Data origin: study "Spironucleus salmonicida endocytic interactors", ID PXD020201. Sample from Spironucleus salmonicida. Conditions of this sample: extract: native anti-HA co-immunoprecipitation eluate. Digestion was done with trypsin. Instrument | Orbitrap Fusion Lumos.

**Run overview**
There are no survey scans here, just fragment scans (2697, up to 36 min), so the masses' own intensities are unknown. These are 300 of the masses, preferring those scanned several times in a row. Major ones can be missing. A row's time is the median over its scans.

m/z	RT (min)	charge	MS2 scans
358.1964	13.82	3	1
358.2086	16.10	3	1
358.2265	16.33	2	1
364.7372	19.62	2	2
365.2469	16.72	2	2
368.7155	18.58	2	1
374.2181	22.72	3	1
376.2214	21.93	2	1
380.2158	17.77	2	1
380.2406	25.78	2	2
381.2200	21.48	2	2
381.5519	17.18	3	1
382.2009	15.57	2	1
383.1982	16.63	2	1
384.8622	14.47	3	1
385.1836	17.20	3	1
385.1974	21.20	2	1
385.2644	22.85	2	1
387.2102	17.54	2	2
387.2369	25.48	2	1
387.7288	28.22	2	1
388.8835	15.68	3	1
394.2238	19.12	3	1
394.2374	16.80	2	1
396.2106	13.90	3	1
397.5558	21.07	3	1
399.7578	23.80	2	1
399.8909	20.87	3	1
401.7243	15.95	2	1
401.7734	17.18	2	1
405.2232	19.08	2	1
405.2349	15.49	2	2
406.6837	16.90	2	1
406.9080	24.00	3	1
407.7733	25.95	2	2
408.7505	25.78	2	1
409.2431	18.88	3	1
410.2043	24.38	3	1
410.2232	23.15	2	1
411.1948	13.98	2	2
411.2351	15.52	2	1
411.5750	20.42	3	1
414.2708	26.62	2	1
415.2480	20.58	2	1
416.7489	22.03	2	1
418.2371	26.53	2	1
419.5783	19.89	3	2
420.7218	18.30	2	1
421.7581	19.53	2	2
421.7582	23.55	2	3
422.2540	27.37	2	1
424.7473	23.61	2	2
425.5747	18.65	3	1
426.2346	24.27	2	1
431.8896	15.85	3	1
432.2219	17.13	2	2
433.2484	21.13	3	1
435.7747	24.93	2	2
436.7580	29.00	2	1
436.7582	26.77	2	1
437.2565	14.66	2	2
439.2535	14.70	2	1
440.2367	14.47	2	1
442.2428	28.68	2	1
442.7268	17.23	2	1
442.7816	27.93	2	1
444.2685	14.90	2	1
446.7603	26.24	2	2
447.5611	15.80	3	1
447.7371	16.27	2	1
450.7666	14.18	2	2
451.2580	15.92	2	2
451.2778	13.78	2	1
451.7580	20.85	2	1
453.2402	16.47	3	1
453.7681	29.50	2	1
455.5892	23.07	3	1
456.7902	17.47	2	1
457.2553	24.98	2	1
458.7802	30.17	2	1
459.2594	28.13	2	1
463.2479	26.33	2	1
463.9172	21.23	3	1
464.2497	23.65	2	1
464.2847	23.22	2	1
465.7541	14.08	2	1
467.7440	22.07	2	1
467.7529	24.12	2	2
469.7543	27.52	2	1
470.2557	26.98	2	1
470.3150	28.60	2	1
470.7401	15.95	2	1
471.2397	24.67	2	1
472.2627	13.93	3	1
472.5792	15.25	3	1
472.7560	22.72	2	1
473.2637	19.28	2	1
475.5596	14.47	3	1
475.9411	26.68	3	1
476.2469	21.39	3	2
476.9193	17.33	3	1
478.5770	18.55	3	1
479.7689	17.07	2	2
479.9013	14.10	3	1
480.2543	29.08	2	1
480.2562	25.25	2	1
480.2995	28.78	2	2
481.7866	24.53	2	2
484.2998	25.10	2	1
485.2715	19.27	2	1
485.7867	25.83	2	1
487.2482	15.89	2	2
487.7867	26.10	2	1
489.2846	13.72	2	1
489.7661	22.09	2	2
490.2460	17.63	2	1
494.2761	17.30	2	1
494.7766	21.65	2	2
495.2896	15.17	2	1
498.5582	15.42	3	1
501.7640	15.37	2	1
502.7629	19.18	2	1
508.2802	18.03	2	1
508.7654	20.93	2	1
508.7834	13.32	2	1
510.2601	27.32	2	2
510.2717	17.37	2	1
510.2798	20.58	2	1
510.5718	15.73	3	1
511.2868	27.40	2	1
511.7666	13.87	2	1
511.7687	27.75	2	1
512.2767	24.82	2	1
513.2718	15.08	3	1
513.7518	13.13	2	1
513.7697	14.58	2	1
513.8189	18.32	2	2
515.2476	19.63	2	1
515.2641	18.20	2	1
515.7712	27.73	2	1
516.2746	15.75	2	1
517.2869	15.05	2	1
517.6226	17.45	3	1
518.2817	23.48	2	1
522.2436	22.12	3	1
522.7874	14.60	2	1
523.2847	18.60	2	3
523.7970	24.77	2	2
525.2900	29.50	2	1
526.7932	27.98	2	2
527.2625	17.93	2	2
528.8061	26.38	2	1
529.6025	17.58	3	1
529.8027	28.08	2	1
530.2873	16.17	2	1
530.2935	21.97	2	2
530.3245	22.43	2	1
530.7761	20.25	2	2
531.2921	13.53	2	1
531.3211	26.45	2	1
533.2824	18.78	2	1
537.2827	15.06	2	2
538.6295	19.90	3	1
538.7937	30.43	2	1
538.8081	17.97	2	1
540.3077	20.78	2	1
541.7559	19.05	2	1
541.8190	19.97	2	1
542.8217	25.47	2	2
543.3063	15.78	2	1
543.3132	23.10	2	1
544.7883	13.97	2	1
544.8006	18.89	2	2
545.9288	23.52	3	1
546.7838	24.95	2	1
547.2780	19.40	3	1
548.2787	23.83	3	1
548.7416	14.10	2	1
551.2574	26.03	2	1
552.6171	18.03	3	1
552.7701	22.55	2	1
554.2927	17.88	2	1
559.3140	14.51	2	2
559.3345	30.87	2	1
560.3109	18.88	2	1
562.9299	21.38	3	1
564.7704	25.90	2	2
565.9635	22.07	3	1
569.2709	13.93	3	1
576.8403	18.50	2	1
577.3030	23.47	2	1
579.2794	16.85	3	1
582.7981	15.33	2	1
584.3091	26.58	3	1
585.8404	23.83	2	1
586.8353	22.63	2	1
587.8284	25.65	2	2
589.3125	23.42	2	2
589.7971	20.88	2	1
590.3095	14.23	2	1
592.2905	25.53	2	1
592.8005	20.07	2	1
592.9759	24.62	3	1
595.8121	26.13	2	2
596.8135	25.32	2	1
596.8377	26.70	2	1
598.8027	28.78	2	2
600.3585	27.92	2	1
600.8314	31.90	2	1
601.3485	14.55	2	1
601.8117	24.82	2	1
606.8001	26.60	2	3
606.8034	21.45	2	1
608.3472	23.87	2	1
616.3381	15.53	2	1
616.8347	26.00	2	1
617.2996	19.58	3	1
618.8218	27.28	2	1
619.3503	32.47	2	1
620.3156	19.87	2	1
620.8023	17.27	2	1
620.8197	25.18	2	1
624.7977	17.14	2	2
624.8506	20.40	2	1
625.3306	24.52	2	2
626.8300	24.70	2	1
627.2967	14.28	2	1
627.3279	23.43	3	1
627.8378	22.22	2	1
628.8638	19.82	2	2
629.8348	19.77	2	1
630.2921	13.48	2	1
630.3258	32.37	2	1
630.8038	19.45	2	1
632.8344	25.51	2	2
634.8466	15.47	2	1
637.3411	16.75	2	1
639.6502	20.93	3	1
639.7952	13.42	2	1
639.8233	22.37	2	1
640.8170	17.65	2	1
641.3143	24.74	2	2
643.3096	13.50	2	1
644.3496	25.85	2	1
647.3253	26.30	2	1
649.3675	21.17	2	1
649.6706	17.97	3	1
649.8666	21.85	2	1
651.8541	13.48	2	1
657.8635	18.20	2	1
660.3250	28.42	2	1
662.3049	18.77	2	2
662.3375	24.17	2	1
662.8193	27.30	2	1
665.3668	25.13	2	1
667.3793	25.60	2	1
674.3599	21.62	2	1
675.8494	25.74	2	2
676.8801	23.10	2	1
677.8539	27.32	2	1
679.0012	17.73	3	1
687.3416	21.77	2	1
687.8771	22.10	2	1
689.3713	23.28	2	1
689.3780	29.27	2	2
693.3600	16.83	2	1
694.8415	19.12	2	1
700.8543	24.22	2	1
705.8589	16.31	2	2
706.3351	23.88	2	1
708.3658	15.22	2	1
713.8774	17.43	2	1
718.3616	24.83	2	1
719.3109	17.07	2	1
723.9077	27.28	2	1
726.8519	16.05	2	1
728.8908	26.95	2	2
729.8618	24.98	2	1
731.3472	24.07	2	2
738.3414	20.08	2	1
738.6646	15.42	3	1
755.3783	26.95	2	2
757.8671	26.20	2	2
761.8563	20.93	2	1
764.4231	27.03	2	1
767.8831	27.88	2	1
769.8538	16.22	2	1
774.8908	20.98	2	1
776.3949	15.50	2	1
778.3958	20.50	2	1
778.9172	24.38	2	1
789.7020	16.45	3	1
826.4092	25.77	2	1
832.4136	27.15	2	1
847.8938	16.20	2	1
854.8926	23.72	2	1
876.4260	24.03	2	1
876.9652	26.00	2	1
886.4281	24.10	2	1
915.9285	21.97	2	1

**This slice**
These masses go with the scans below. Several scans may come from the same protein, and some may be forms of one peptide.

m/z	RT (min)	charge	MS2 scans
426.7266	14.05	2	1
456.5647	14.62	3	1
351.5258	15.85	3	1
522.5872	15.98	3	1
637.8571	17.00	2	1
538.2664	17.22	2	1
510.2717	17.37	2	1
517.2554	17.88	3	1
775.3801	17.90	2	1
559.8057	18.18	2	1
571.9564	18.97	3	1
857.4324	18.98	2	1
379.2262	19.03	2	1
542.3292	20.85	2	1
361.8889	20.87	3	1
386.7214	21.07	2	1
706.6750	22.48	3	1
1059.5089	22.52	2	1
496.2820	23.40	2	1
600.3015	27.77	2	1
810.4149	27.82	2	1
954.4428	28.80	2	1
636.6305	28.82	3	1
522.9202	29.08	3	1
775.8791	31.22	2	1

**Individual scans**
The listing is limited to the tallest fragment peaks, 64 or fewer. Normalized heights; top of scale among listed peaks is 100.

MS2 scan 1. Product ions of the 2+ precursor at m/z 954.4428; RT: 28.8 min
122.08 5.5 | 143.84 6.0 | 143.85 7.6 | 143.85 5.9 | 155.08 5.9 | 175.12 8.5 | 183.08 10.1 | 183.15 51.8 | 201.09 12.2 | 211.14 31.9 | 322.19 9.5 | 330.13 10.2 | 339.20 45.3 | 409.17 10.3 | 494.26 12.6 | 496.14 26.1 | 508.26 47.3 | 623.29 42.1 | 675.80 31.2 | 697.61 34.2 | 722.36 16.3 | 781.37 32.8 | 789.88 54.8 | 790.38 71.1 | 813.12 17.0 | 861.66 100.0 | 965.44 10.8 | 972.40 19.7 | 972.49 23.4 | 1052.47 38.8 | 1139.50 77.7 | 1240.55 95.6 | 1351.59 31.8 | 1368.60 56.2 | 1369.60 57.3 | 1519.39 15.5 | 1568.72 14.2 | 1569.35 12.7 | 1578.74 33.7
Peptide matches:
1. EAEPIQTSSNEVDWFR, 99%
Labelled peaks: 175.12: y1, 183.08: b2-H2O, 183.15: int. PI-CO, 201.09: b2, 211.14: int. PI, 322.19: y2, 330.13: b3, 339.20: int. PIQ, 409.17: b4-H2O, 508.26: y3, 623.29: y4, 675.80: y11-H2O++, 722.36: y5, 781.37: y13-NH3++, 789.88: y13++, 790.38: y13++ iso1, 965.44: y7, 1052.47: y8, 1139.50: y9, 1240.55: y10, 1351.59: y11-NH3, 1368.60: y11, 1369.60: y11 iso1, 1578.74: y13

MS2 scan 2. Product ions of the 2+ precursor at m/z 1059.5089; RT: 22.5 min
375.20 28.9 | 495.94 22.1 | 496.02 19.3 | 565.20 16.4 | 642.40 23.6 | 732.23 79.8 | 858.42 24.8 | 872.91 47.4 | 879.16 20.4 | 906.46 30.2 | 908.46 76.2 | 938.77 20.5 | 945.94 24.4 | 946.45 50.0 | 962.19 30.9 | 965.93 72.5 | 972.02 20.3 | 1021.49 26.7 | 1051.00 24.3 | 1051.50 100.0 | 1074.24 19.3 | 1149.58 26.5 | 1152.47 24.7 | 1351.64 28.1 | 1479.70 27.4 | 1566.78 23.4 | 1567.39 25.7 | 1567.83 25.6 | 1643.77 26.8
Peptide matches:
1. NLFTYQSDKDSQSQISTR, 90%
Labelled peaks: 375.20: b3, 906.46: y8, 945.94: y16++, 946.45: y16++ iso1, 1021.49: y9, 1051.00: parent-NH3++, 1149.58: y10, 1351.64: y12, 1479.70: y13

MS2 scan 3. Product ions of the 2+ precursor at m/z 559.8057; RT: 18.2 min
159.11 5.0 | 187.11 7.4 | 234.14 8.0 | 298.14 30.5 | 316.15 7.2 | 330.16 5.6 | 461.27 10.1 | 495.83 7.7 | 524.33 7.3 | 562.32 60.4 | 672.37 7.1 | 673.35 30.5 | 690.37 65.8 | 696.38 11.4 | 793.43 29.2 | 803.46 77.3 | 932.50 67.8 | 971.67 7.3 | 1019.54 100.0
Peptide matches:
1. VSELQTNISK, 99%
Labelled peaks: 159.11: a2, 187.11: b2, 234.14: y2, 298.14: b3-H2O, 316.15: b3, 330.16: int. SEL, 461.27: y4, 562.32: y5, 672.37: y6-H2O, 673.35: y6-NH3, 690.37: y6, 803.46: y7, 932.50: y8, 1019.54: y9

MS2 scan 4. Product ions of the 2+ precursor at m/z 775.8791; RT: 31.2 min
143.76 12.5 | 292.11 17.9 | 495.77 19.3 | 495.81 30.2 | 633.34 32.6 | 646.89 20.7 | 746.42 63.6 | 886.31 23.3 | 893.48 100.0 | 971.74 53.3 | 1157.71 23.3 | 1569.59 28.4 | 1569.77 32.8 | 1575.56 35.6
Peptide matches:
1. ANDEDLFILNAGMK, 60%
Labelled peaks: 633.34: y6, 746.42: y7, 893.48: y8

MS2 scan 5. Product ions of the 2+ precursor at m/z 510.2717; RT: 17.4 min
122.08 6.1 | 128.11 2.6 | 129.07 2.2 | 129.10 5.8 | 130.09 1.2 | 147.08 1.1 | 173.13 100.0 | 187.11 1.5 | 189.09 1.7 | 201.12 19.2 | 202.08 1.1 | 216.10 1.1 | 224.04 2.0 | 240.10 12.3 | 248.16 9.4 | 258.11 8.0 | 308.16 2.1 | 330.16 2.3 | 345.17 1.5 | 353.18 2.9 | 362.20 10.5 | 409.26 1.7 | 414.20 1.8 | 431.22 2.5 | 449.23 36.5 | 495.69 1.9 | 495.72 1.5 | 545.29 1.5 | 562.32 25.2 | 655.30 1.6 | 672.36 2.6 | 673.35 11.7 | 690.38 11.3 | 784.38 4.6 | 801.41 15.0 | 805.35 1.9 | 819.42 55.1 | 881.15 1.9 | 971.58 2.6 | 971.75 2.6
Peptide matches:
1. SIEQLSNTK, 99%
Labelled peaks: 129.10: y1-H2O, 130.09: y1-NH3, 173.13: a2, 201.12: b2, 202.08: int. SN, 216.10: int. NT, 240.10: int. EQ-H2O, 248.16: y2, 258.11: int. EQ, 330.16: b3, 345.17: y3-NH3, 362.20: y3, 431.22: y4-H2O, 449.23: y4, 545.29: y5-NH3, 562.32: y5, 672.36: y6-H2O, 673.35: y6-NH3, 690.38: y6, 801.41: y7-H2O, 819.42: y7

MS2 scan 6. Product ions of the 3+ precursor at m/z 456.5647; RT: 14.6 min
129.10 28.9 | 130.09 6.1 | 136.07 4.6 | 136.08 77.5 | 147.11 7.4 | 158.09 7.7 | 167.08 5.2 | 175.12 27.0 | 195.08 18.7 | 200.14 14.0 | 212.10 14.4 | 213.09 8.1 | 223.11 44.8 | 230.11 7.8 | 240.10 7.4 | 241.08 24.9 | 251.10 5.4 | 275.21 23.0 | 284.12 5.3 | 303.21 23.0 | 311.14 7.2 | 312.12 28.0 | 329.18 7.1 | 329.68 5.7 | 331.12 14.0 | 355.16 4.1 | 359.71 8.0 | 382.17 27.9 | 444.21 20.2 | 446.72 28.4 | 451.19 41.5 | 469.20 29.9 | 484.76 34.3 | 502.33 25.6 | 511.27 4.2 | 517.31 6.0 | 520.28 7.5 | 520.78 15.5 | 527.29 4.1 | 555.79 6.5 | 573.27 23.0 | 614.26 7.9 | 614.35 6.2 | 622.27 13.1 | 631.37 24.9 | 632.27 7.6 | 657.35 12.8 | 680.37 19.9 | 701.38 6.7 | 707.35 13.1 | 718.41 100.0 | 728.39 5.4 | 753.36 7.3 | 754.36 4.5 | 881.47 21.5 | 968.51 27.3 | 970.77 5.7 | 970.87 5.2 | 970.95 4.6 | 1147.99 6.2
Peptide matches:
1. QEAASYSENIKK, 99%
Labelled peaks: 129.10: y1-H2O, 130.09: y1-NH3, 136.08: Y immonium, 147.11: y1, 223.11: int. SY-CO, 230.11: a2, 240.10: b2-H2O, 241.08: b2-NH3, 251.10: int. SY, 275.21: y2, 311.14: b3-H2O, 312.12: b3-NH3, 331.12: int. SEN, 359.71: y6++, 382.17: b4-H2O, 444.21: int. SENI, 469.20: b5-H2O, 484.76: y8++, 502.33: y4, 511.27: y9-H2O++, 555.79: y10++, 614.35: y5-NH3, 631.37: y5, 632.27: b6-H2O, 701.38: y6-NH3, 718.41: y6, 881.47: y7, 968.51: y8

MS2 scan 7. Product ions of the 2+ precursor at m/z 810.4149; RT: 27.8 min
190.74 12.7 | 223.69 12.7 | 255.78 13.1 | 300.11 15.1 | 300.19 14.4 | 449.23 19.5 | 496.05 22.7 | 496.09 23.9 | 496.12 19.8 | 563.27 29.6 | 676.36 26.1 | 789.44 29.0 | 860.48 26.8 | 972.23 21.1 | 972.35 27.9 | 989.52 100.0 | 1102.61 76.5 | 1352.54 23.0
Peptide matches:
1. ASSGNTIEAILNSQSK, 90%
Labelled peaks: 449.23: y4, 563.27: y5, 676.36: y6, 789.44: y7, 860.48: y8, 989.52: y9, 1102.61: y10

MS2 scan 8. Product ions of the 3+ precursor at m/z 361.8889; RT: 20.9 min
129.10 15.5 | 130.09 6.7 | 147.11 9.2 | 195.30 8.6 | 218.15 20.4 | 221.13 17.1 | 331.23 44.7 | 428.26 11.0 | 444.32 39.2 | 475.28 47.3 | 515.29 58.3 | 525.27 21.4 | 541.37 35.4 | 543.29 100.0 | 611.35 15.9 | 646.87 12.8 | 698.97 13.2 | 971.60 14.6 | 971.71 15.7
Peptide matches:
1. GLRESPLLAK, 99%
Labelled peaks: 129.10: y1-H2O, 130.09: y1-NH3, 147.11: y1, 218.15: y2, 331.23: y3, 444.32: y4, 515.29: a5, 525.27: b5-H2O, 541.37: y5, 543.29: b5

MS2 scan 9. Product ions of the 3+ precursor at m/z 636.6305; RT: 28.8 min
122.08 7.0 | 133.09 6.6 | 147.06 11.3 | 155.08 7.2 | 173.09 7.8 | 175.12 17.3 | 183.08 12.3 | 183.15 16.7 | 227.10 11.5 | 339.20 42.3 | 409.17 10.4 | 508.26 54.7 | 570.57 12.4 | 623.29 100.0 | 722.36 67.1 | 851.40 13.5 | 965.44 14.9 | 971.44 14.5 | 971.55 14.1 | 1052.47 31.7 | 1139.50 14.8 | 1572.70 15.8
The same neutral mass as scan 1, in a different charge state and at about the same time. Shared peaks include that scan's y1, y3, y4, y5, y7, y8 and y9.
Peptide matches:
1. EAEPIQTSSNEVDWFR, 99%
Labelled peaks: 173.09: a2, 175.12: y1, 183.08: b2-H2O, 227.10: int. EP, 339.20: int. PIQ, 409.17: b4-H2O, 508.26: y3, 623.29: y4, 722.36: y5, 851.40: y6, 965.44: y7, 1052.47: y8, 1139.50: y9

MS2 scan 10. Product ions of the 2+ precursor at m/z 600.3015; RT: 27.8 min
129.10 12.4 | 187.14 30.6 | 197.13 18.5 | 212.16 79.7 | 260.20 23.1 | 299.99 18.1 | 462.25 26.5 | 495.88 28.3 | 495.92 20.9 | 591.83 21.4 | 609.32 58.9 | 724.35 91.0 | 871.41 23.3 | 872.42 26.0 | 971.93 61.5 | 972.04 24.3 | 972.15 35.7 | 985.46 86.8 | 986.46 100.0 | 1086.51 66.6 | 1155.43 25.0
Peptide matches:
1. ITNFDFSDIK, 99%
Labelled peaks: 129.10: y1-H2O, 187.14: a2, 197.13: b2-H2O, 260.20: y2, 462.25: y4, 609.32: y5, 724.35: y6, 871.41: y7, 872.42: y7 iso1, 985.46: y8, 986.46: y8 iso1, 1086.51: y9

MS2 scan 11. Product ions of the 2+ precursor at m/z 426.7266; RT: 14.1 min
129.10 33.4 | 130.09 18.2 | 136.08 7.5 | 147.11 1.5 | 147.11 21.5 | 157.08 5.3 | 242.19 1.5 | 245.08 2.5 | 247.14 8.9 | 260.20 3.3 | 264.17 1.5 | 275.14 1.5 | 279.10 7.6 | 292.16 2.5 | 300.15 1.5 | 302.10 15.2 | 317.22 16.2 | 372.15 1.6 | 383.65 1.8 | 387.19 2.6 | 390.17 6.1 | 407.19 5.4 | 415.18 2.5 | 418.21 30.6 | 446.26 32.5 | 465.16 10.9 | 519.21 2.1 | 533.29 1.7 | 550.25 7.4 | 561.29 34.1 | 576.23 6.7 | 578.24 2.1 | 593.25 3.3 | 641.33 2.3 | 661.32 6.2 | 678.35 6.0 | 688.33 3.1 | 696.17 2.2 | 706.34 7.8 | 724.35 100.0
Peptide matches:
1. KYDEGLK, 99%
Labelled peaks: 129.10: y1-H2O, 130.09: y1-NH3, 136.08: Y immonium, 147.11: y1, 242.19: y2-H2O, 245.08: int. DE, 260.20: y2, 264.17: a2, 275.14: b2-NH3, 279.10: int. YD, 292.16: b2, 300.15: int. EGL, 302.10: int. DEG, 317.22: y3, 390.17: b3-NH3, 407.19: b3, 415.18: int. DEGL, 418.21: parent-NH3++, 446.26: y4, 465.16: int. YDEG, 519.21: b4-NH3, 561.29: y5, 576.23: b5-NH3, 593.25: b5, 678.35: a6, 688.33: b6-H2O, 706.34: b6, 724.35: y6

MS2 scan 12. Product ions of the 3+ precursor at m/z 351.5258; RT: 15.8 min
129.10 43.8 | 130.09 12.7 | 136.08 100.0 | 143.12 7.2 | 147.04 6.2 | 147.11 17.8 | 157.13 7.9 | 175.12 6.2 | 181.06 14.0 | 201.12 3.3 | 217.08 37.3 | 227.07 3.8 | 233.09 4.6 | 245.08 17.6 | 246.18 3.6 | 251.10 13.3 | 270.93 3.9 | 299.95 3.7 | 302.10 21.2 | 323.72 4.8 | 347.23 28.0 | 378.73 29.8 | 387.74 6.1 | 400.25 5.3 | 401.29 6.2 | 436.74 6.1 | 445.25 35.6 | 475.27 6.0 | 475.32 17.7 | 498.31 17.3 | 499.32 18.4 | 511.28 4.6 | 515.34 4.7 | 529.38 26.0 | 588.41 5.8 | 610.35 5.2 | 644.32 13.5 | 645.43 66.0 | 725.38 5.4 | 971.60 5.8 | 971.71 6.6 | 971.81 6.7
Peptide matches:
1. YDEGLKTVK, 99%
Labelled peaks: 129.10: y1-H2O, 130.09: y1-NH3, 136.08: Y immonium, 147.11: y1, 201.12: int. TV, 217.08: int. DE-CO, 227.07: int. DE-H2O, 245.08: int. DE, 246.18: y2, 251.10: a2, 302.10: int. DEG, 347.23: y3, 378.73: y7-H2O++, 387.74: y7++, 400.25: int. GLKT, 436.74: y8-NH3++, 445.25: y8++, 475.32: y4, 588.41: y5, 645.43: y6

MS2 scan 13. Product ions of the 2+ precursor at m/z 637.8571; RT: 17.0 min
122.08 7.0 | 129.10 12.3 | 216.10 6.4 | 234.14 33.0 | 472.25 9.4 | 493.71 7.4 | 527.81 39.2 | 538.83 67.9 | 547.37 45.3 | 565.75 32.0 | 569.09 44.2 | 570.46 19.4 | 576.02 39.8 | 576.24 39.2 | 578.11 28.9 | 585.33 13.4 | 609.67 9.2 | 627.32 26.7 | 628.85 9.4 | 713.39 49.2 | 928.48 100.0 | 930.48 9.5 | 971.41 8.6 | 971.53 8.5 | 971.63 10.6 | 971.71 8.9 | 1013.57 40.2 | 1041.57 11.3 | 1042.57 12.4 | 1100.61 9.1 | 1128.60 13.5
Peptide matches:
1. RVSELQTNISK, 99%
Labelled peaks: 129.10: y1-H2O, 234.14: y2, 472.25: b4, 585.33: b5, 628.85: parent-H2O++, 713.39: b6, 928.48: b8, 1013.57: a9, 1041.57: b9, 1042.57: b9 iso1, 1128.60: b10

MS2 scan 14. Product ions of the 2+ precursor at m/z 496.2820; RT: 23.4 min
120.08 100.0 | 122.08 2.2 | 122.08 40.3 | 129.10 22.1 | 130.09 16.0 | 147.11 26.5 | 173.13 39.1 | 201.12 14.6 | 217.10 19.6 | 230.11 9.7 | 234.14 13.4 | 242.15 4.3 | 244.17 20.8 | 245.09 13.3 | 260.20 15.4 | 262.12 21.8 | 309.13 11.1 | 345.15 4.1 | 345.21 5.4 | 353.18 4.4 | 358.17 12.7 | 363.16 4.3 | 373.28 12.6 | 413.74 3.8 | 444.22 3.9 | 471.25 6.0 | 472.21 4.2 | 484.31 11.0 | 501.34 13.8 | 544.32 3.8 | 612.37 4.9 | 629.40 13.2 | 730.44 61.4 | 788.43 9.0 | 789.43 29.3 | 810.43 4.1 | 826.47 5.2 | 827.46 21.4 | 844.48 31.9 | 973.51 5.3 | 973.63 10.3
Peptide matches:
1. FNTQQILK, 99%
Labelled peaks: 120.08: F immonium, 129.10: y1-H2O, 130.09: y1-NH3, 147.11: y1, 230.11: int. TQ, 242.15: int. QI, 245.09: b2-NH3, 260.20: y2, 262.12: b2, 345.15: b3-H2O, 358.17: int. TQQ, 363.16: b3, 373.28: y3, 413.74: y7-H2O++, 471.25: int. TQQI, 472.21: int. NTQQ, 484.31: y4-NH3, 501.34: y4, 612.37: y5-NH3, 629.40: y5, 730.44: y6, 826.47: y7-H2O, 827.46: y7-NH3, 844.48: y7

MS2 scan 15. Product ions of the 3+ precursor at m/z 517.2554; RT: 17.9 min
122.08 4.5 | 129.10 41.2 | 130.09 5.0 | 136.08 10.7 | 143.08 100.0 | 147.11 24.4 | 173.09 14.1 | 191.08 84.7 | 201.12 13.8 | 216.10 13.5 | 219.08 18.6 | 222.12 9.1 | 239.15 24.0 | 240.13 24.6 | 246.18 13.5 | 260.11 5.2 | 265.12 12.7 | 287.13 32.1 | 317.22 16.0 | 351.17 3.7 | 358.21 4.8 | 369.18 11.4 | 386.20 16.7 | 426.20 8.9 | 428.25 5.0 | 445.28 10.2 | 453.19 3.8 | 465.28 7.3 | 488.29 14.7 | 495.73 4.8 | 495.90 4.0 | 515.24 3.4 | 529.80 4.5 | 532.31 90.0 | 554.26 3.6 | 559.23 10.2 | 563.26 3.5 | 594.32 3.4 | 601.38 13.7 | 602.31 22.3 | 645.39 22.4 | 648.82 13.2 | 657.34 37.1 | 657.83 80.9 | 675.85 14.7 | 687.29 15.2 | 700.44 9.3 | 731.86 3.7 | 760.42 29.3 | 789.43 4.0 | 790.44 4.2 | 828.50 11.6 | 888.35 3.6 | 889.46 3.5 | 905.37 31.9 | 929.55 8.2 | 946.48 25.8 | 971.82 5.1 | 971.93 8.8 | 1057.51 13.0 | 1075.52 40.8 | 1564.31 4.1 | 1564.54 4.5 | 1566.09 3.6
Peptide matches:
1. SMQKEGEDISQAVK, 99%
Labelled peaks: 129.10: y1-H2O, 130.09: y1-NH3, 147.11: y1, 191.08: a2, 201.12: int. IS, 216.10: int. SQ, 219.08: b2, 246.18: y2, 260.11: int. MQ, 287.13: int. SQA, 317.22: y3, 386.20: int. QKE, 428.25: y4-NH3, 445.28: y4, 453.19: b8++, 532.31: y5, 602.31: y11++, 645.39: y6, 657.34: y12-H2O++, 657.83: y12-NH3++, 731.86: y13++, 760.42: y7, 889.46: y8, 905.37: b8, 946.48: y9, 1057.51: y10-H2O, 1075.52: y10

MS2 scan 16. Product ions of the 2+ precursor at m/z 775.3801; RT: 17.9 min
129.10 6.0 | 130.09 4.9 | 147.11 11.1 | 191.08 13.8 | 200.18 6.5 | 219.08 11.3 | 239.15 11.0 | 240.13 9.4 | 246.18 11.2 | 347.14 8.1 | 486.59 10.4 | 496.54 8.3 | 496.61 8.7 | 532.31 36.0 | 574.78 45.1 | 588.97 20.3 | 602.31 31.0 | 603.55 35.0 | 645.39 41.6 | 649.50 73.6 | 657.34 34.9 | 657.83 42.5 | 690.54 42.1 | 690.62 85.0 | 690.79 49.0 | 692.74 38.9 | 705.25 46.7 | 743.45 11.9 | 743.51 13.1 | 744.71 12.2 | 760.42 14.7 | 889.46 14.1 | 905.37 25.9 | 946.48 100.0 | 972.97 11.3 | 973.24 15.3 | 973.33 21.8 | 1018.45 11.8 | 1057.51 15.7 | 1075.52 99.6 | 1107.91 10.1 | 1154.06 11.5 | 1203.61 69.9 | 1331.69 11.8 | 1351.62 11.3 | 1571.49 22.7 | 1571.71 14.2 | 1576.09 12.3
Same neutral mass as scan 15, at another charge and at about the same time. The peaks in common include that scan's y2, y5, y6, y7, y8, y9, y10 and y11++.
Peptide matches:
1. SMQKEGEDISQAVK, 99%
Labelled peaks: 129.10: y1-H2O, 130.09: y1-NH3, 147.11: y1, 191.08: a2, 219.08: b2, 246.18: y2, 347.14: b3, 532.31: y5, 602.31: y11++, 645.39: y6, 657.34: y12-H2O++, 657.83: y12-NH3++, 760.42: y7, 889.46: y8, 905.37: b8, 946.48: y9, 1018.45: b9, 1057.51: y10-H2O, 1075.52: y10, 1203.61: y11, 1331.69: y12

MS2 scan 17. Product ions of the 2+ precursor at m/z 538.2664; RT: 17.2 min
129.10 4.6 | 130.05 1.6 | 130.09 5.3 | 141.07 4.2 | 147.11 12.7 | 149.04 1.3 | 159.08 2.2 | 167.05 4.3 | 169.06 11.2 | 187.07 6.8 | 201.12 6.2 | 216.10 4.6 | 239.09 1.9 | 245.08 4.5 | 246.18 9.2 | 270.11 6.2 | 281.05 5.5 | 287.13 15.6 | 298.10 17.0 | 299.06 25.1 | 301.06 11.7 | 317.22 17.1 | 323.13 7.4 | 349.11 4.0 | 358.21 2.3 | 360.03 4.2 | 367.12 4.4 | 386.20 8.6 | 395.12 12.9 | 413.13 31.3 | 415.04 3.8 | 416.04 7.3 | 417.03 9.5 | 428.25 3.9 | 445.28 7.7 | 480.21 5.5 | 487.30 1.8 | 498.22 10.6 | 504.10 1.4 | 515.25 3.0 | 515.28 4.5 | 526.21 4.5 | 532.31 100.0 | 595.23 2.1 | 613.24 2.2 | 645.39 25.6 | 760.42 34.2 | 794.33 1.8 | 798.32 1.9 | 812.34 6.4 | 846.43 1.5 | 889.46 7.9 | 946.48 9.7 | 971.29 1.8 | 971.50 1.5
Compared with scan 15, the neutral mass is about 474.23 Da lighter. Shared peaks include that scan's y2, y3, y4, y5, y6, y7, y8 and y9.
Peptide matches:
1. EGEDISQAVK, 99%
Labelled peaks: 129.10: y1-H2O, 130.09: y1-NH3, 147.11: y1, 159.08: a2, 169.06: b2-H2O, 187.07: b2, 201.12: int. IS, 216.10: int. SQ, 245.08: int. ED, 246.18: y2, 287.13: int. SQA, 298.10: b3-H2O, 317.22: y3, 386.20: int. SQAV, 413.13: b4-H2O, 428.25: y4-NH3, 445.28: y4, 515.28: y5-NH3, 526.21: b5-H2O, 532.31: y5, 613.24: b6-H2O, 645.39: y6, 760.42: y7, 812.34: b8-H2O, 889.46: y8, 946.48: y9

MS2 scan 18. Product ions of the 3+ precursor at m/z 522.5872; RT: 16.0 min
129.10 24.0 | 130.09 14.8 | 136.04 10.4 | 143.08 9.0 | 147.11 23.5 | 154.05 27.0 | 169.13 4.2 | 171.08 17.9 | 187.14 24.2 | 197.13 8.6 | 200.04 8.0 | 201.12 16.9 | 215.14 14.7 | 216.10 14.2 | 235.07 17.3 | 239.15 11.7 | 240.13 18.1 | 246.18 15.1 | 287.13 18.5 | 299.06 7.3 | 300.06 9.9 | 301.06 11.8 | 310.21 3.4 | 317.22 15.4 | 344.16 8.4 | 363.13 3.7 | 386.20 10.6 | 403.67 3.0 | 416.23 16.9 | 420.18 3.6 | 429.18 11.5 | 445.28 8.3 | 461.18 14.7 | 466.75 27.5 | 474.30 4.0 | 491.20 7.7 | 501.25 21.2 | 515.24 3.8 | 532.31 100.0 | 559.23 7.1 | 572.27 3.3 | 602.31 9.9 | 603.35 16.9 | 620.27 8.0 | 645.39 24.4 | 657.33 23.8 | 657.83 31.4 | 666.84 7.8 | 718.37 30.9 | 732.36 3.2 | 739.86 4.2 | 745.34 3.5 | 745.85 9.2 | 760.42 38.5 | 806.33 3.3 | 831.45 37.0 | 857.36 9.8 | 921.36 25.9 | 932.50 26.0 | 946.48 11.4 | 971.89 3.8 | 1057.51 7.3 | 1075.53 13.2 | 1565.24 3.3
Compared with scan 16, this peptide measures about 15.99 Da heavier. Shared peaks include scan 16's y1, y2, y5, y6, y7, y9, y10 and y11++. Moved by the same mass: that scan's b2 to 235.07, b3 to 363.13, b8 to 921.36.
Peptide matches:
1. SM[Oxidation]QKEGEDISQAVK, 99%
Labelled peaks: 129.10: y1-H2O, 130.09: y1-NH3, 147.11: y1, 171.08: b2-CH4SO, 201.12: int. IS, 216.10: int. SQ, 235.07: b2, 246.18: y2, 287.13: int. SQA, 317.22: y3, 363.13: b3, 386.20: int. QKE, 403.67: b7++, 445.28: y4, 461.18: b8++, 501.25: parent-CH4SO+++, 532.31: y5, 602.31: y11++, 620.27: b5, 645.39: y6, 657.33: y12-H2O++, 657.83: y12-NH3++, 739.86: y13++, 760.42: y7, 806.33: b7, 857.36: b8-CH4SO, 921.36: b8, 946.48: y9, 1057.51: y10-H2O, 1075.53: y10

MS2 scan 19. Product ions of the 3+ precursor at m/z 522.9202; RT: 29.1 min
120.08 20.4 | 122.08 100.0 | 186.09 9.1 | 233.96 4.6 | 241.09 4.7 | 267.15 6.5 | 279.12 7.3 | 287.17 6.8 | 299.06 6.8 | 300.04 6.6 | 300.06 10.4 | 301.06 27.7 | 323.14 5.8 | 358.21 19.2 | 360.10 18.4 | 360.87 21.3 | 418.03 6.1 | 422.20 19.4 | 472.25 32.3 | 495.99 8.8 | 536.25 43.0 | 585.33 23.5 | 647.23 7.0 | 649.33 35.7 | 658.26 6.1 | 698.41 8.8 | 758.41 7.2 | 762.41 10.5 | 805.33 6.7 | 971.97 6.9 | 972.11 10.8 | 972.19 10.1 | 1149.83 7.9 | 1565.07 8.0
Peptide matches:
1. ANDEDLFILNAGM[Oxidation]K, 90%
Labelled peaks: 120.08: F immonium, 186.09: b2, 287.17: y3-CH4SO, 358.21: y4-CH4SO, 360.10: int. DED, 422.20: y4, 472.25: y5-CH4SO, 536.25: y5, 585.33: y6-CH4SO, 649.33: y6, 658.26: b6, 698.41: y7-CH4SO, 762.41: y7, 805.33: b7

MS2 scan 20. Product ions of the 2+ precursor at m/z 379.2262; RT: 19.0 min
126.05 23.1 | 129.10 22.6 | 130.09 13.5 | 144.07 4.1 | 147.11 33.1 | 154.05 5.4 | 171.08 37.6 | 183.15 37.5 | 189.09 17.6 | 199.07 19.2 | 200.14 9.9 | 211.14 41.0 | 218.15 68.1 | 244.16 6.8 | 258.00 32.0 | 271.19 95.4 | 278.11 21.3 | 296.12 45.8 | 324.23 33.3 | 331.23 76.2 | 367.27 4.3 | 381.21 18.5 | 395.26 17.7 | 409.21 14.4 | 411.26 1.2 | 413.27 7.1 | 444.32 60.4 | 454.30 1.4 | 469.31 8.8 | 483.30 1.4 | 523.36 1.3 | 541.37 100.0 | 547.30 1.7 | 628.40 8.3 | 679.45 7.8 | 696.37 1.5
Compared with scan 8, the neutral mass is about 326.21 Da lighter. Recurring here: scan 8's y1, y2, y3, y4 and y5.
Peptide matches:
1. ESPLLAK, 99%
Labelled peaks: 129.10: y1-H2O, 130.09: y1-NH3, 147.11: y1, 183.15: int. PL-CO, 189.09: a2, 199.07: b2-H2O, 200.14: y2-H2O, 211.14: int. PL, 218.15: y2, 271.19: y5++, 296.12: b3-H2O, 324.23: int. PLL, 331.23: y3, 395.26: int. PLLA, 409.21: b4-H2O, 411.26: int. SPLL, 444.32: y4, 541.37: y5, 628.40: y6

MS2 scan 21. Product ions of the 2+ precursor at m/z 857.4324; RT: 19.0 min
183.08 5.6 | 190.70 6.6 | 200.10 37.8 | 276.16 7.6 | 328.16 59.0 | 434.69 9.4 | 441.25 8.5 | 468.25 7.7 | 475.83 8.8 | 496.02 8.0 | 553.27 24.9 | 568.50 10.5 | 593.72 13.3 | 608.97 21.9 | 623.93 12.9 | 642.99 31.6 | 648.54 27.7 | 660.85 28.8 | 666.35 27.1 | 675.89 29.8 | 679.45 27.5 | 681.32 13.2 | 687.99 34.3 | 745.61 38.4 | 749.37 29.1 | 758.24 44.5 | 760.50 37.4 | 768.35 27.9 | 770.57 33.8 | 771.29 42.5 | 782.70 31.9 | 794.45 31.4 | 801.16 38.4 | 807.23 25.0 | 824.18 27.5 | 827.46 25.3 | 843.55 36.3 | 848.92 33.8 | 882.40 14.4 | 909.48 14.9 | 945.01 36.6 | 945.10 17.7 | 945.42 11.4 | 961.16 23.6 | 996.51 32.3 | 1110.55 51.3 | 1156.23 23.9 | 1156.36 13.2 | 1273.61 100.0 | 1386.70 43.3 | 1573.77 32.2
Peptide matches:
1. AQQLYNSDKINYTR, 99%
Labelled peaks: 183.08: b2-NH3, 200.10: b2, 276.16: y2, 328.16: b3, 441.25: b4, 553.27: y4, 666.35: y5, 749.37: y12-NH3++, 794.45: y6, 848.92: parent-NH3++, 909.48: y7, 996.51: y8, 1110.55: y9, 1273.61: y10, 1386.70: y11

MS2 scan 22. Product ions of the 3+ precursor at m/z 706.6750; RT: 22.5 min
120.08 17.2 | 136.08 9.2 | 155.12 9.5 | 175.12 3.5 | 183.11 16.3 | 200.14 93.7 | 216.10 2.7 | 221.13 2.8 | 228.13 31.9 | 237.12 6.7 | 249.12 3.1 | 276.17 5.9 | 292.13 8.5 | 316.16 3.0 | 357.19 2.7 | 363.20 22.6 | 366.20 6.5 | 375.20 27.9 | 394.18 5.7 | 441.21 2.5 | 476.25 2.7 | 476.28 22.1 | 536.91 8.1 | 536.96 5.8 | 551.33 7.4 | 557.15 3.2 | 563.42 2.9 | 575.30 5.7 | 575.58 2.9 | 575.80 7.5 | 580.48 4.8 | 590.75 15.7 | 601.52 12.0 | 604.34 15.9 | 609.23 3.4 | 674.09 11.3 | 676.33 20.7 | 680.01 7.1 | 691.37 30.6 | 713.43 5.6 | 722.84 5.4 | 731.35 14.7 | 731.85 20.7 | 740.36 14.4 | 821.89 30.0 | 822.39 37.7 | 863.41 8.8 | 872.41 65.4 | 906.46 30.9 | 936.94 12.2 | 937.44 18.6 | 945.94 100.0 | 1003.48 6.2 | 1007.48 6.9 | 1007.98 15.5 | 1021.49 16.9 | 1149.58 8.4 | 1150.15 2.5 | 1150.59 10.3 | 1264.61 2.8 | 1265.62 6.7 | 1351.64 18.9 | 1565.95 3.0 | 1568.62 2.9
Same neutral mass as scan 2, at another charge and at about the same time. The peaks in common include scan 2's b3, y8, y9, y10, y12 and y16++.
Peptide matches:
1. NLFTYQSDKDSQSQISTR, 99%
Labelled peaks: 120.08: F immonium, 136.08: Y immonium, 175.12: y1, 200.14: a2, 216.10: int. QS, 221.13: int. FT-CO, 228.13: b2, 249.12: int. FT, 276.17: y2, 292.13: int. YQ, 357.19: b3-H2O, 363.20: y3, 375.20: b3, 476.25: b4, 476.28: y4, 575.30: y10++, 575.80: y10++ iso1, 604.34: y5, 676.33: y12++, 691.37: y6, 731.35: y13-H2O++, 731.85: y13-NH3++, 740.36: y13++, 863.41: y15-H2O++, 872.41: y15++, 906.46: y8, 936.94: y16-H2O++, 937.44: y16-NH3++, 945.94: y16++, 1003.48: y9-H2O, 1021.49: y9, 1149.58: y10, 1150.59: y10 iso1, 1264.61: y11, 1351.64: y12

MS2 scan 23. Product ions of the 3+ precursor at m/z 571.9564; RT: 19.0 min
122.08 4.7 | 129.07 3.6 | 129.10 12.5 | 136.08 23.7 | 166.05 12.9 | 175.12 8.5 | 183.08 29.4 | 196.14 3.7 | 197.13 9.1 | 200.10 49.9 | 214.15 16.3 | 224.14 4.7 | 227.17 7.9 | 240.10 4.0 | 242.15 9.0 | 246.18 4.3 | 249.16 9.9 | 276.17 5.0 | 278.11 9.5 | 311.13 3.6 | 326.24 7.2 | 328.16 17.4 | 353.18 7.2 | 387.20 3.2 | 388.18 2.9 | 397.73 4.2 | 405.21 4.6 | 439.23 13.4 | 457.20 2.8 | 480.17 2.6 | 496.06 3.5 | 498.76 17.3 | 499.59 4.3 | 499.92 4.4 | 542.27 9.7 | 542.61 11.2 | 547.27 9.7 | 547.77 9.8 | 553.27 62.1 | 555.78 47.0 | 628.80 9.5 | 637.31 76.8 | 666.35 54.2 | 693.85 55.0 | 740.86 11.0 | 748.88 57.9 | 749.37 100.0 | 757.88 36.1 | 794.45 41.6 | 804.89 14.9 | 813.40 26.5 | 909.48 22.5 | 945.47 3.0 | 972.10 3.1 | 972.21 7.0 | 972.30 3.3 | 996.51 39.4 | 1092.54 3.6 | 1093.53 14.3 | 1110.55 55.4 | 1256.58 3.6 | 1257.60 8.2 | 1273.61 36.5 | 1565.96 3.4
Same neutral mass as scan 21, at another charge and at about the same time. Recurring here: scan 21's y2, y4, y5, y6, y7, y8, y9 and y10.
Peptide matches:
1. AQQLYNSDKINYTR, 99%
Labelled peaks: 136.08: Y immonium, 175.12: y1, 183.08: b2-NH3, 200.10: b2, 214.15: int. QL-CO, 242.15: int. QL, 276.17: y2, 278.11: int. YN, 311.13: b3-NH3, 328.16: b3, 397.73: y6++, 405.21: int. QLY, 439.23: y3, 480.17: int. YNSD, 498.76: y8++, 547.27: y9-NH3++, 547.77: y9-NH3++ iso1, 553.27: y4, 555.78: y9++, 628.80: y10-NH3++, 637.31: y10++, 666.35: y5, 693.85: y11++, 748.88: y12-H2O++, 749.37: y12-NH3++, 757.88: y12++, 794.45: y6, 813.40: y13-NH3++, 909.48: y7, 996.51: y8, 1092.54: y9-H2O, 1093.53: y9-NH3, 1110.55: y9, 1256.58: y10-NH3, 1273.61: y10

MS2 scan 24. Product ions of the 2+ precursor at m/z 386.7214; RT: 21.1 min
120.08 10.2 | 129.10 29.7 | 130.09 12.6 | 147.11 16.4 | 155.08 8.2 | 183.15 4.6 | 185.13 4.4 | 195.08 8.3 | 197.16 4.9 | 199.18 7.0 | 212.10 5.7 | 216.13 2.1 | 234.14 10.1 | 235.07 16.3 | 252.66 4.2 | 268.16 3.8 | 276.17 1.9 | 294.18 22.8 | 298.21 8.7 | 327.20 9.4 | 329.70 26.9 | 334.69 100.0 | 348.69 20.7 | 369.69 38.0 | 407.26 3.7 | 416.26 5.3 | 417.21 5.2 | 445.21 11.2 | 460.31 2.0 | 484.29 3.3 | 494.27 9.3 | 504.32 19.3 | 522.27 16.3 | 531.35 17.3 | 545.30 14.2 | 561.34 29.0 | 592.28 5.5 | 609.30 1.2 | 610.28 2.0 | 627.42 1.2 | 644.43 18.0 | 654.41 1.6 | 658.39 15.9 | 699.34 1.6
Peptide matches:
1. NPGPIFK, 99%
Labelled peaks: 120.08: F immonium, 129.10: y1-H2O, 130.09: y1-NH3, 147.11: y1, 195.08: b2-NH3, 212.10: b2, 252.66: y4++, 268.16: int. GPI, 276.17: y2-H2O, 294.18: y2, 329.70: y6++, 407.26: y3, 504.32: y4, 561.34: y5, 609.30: b6-NH3, 658.39: y6

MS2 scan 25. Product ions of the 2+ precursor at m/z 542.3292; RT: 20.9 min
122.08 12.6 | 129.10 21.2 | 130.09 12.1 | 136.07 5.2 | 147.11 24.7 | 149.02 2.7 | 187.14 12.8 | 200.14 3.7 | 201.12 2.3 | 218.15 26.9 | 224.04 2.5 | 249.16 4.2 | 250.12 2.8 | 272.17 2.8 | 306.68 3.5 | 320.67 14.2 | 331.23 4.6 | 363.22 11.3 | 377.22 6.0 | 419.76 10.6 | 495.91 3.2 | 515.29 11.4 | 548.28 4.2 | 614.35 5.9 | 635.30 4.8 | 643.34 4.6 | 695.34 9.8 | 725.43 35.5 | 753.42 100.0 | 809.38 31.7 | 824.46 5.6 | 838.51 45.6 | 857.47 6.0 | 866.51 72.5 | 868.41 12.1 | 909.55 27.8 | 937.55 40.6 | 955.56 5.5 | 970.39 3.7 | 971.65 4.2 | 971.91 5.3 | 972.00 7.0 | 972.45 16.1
Same neutral mass as scan 8, at another charge and at about the same time. Recurring here: that scan's y1, y2 and y3.
Peptide matches:
1. GLRESPLLAK, 90%
Labelled peaks: 129.10: y1-H2O, 130.09: y1-NH3, 147.11: y1, 200.14: y2-H2O, 201.12: y2-NH3, 218.15: y2, 320.67: b6++, 331.23: y3, 377.22: b7++, 725.43: a7, 753.42: b7, 838.51: a8, 866.51: b8, 909.55: a9, 937.55: b9

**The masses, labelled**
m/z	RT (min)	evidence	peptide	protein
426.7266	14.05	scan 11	KYDEGLK	Heat shock protein 70 (V6LGV5)
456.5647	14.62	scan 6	QEAASYSENIKK	Heat shock protein 70 (V6LGV5)
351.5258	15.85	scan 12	YDEGLKTVK	Heat shock protein 70 (V6LGV5)
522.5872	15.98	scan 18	SM[Oxidation]QKEGEDISQAVK	Heat shock protein 70 (V6LGV5)
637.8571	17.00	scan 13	RVSELQTNISK	Heat shock protein 70 (V6LGV5)
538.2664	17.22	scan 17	EGEDISQAVK	Heat shock protein 70 (V6LGV5)
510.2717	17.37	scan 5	SIEQLSNTK	Heat shock protein 70 (V6LGV5)
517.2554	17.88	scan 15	SMQKEGEDISQAVK	Heat shock protein 70 (V6LGV5)
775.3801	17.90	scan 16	SMQKEGEDISQAVK	Heat shock protein 70 (V6LGV5)
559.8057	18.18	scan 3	VSELQTNISK	Heat shock protein 70 (V6LGV5)
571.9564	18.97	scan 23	AQQLYNSDKINYTR	Heat shock protein 70 (V6LGV5)
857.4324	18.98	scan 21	AQQLYNSDKINYTR	Heat shock protein 70 (V6LGV5)
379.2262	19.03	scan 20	ESPLLAK	Heat shock protein 70 (V6LGV5)
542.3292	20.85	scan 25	GLRESPLLAK	Heat shock protein 70 (V6LGV5)
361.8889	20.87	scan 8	GLRESPLLAK	Heat shock protein 70 (V6LGV5)
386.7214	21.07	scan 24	NPGPIFK	Heat shock protein 70 (V6LGV5)
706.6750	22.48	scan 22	NLFTYQSDKDSQSQISTR	Heat shock protein 70 (V6LGV5)
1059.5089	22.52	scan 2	NLFTYQSDKDSQSQISTR	Heat shock protein 70 (V6LGV5)
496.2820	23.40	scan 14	FNTQQILK	Heat shock protein 70 (V6LGV5)
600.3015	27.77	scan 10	ITNFDFSDIK	Heat shock protein 70 (V6LGV5)
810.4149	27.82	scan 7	ASSGNTIEAILNSQSK	Heat shock protein 70 (V6LGV5)
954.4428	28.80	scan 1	EAEPIQTSSNEVDWFR	Heat shock protein 70 (V6LGV5)
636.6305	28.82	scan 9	EAEPIQTSSNEVDWFR	Heat shock protein 70 (V6LGV5)
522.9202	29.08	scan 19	ANDEDLFILNAGM[Oxidation]K	Heat shock protein 70 (V6LGV5)
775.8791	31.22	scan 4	ANDEDLFILNAGMK (uncertain)	Heat shock protein 70 (V6LGV5), if the peptide is right

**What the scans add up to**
- Scans 1, 2, 3, 5, 6, 7, 8, 9, 10, 11, 12, 13, 14, 15, 16, 17, 18, 19, 20, 21, 22, 23, 24 and 25: 18 peptides of Heat shock protein 70 (SS50377_16516, V6LGV5). These scans cover residues 28-43, 70-76, 150-158, 241-250, 391-404, 449-462, 497-504, 529-540, 724-734, 810-843, 876-885, 915-928 and 993-1002 of its 1031 residues. Scan 4 may belong here too.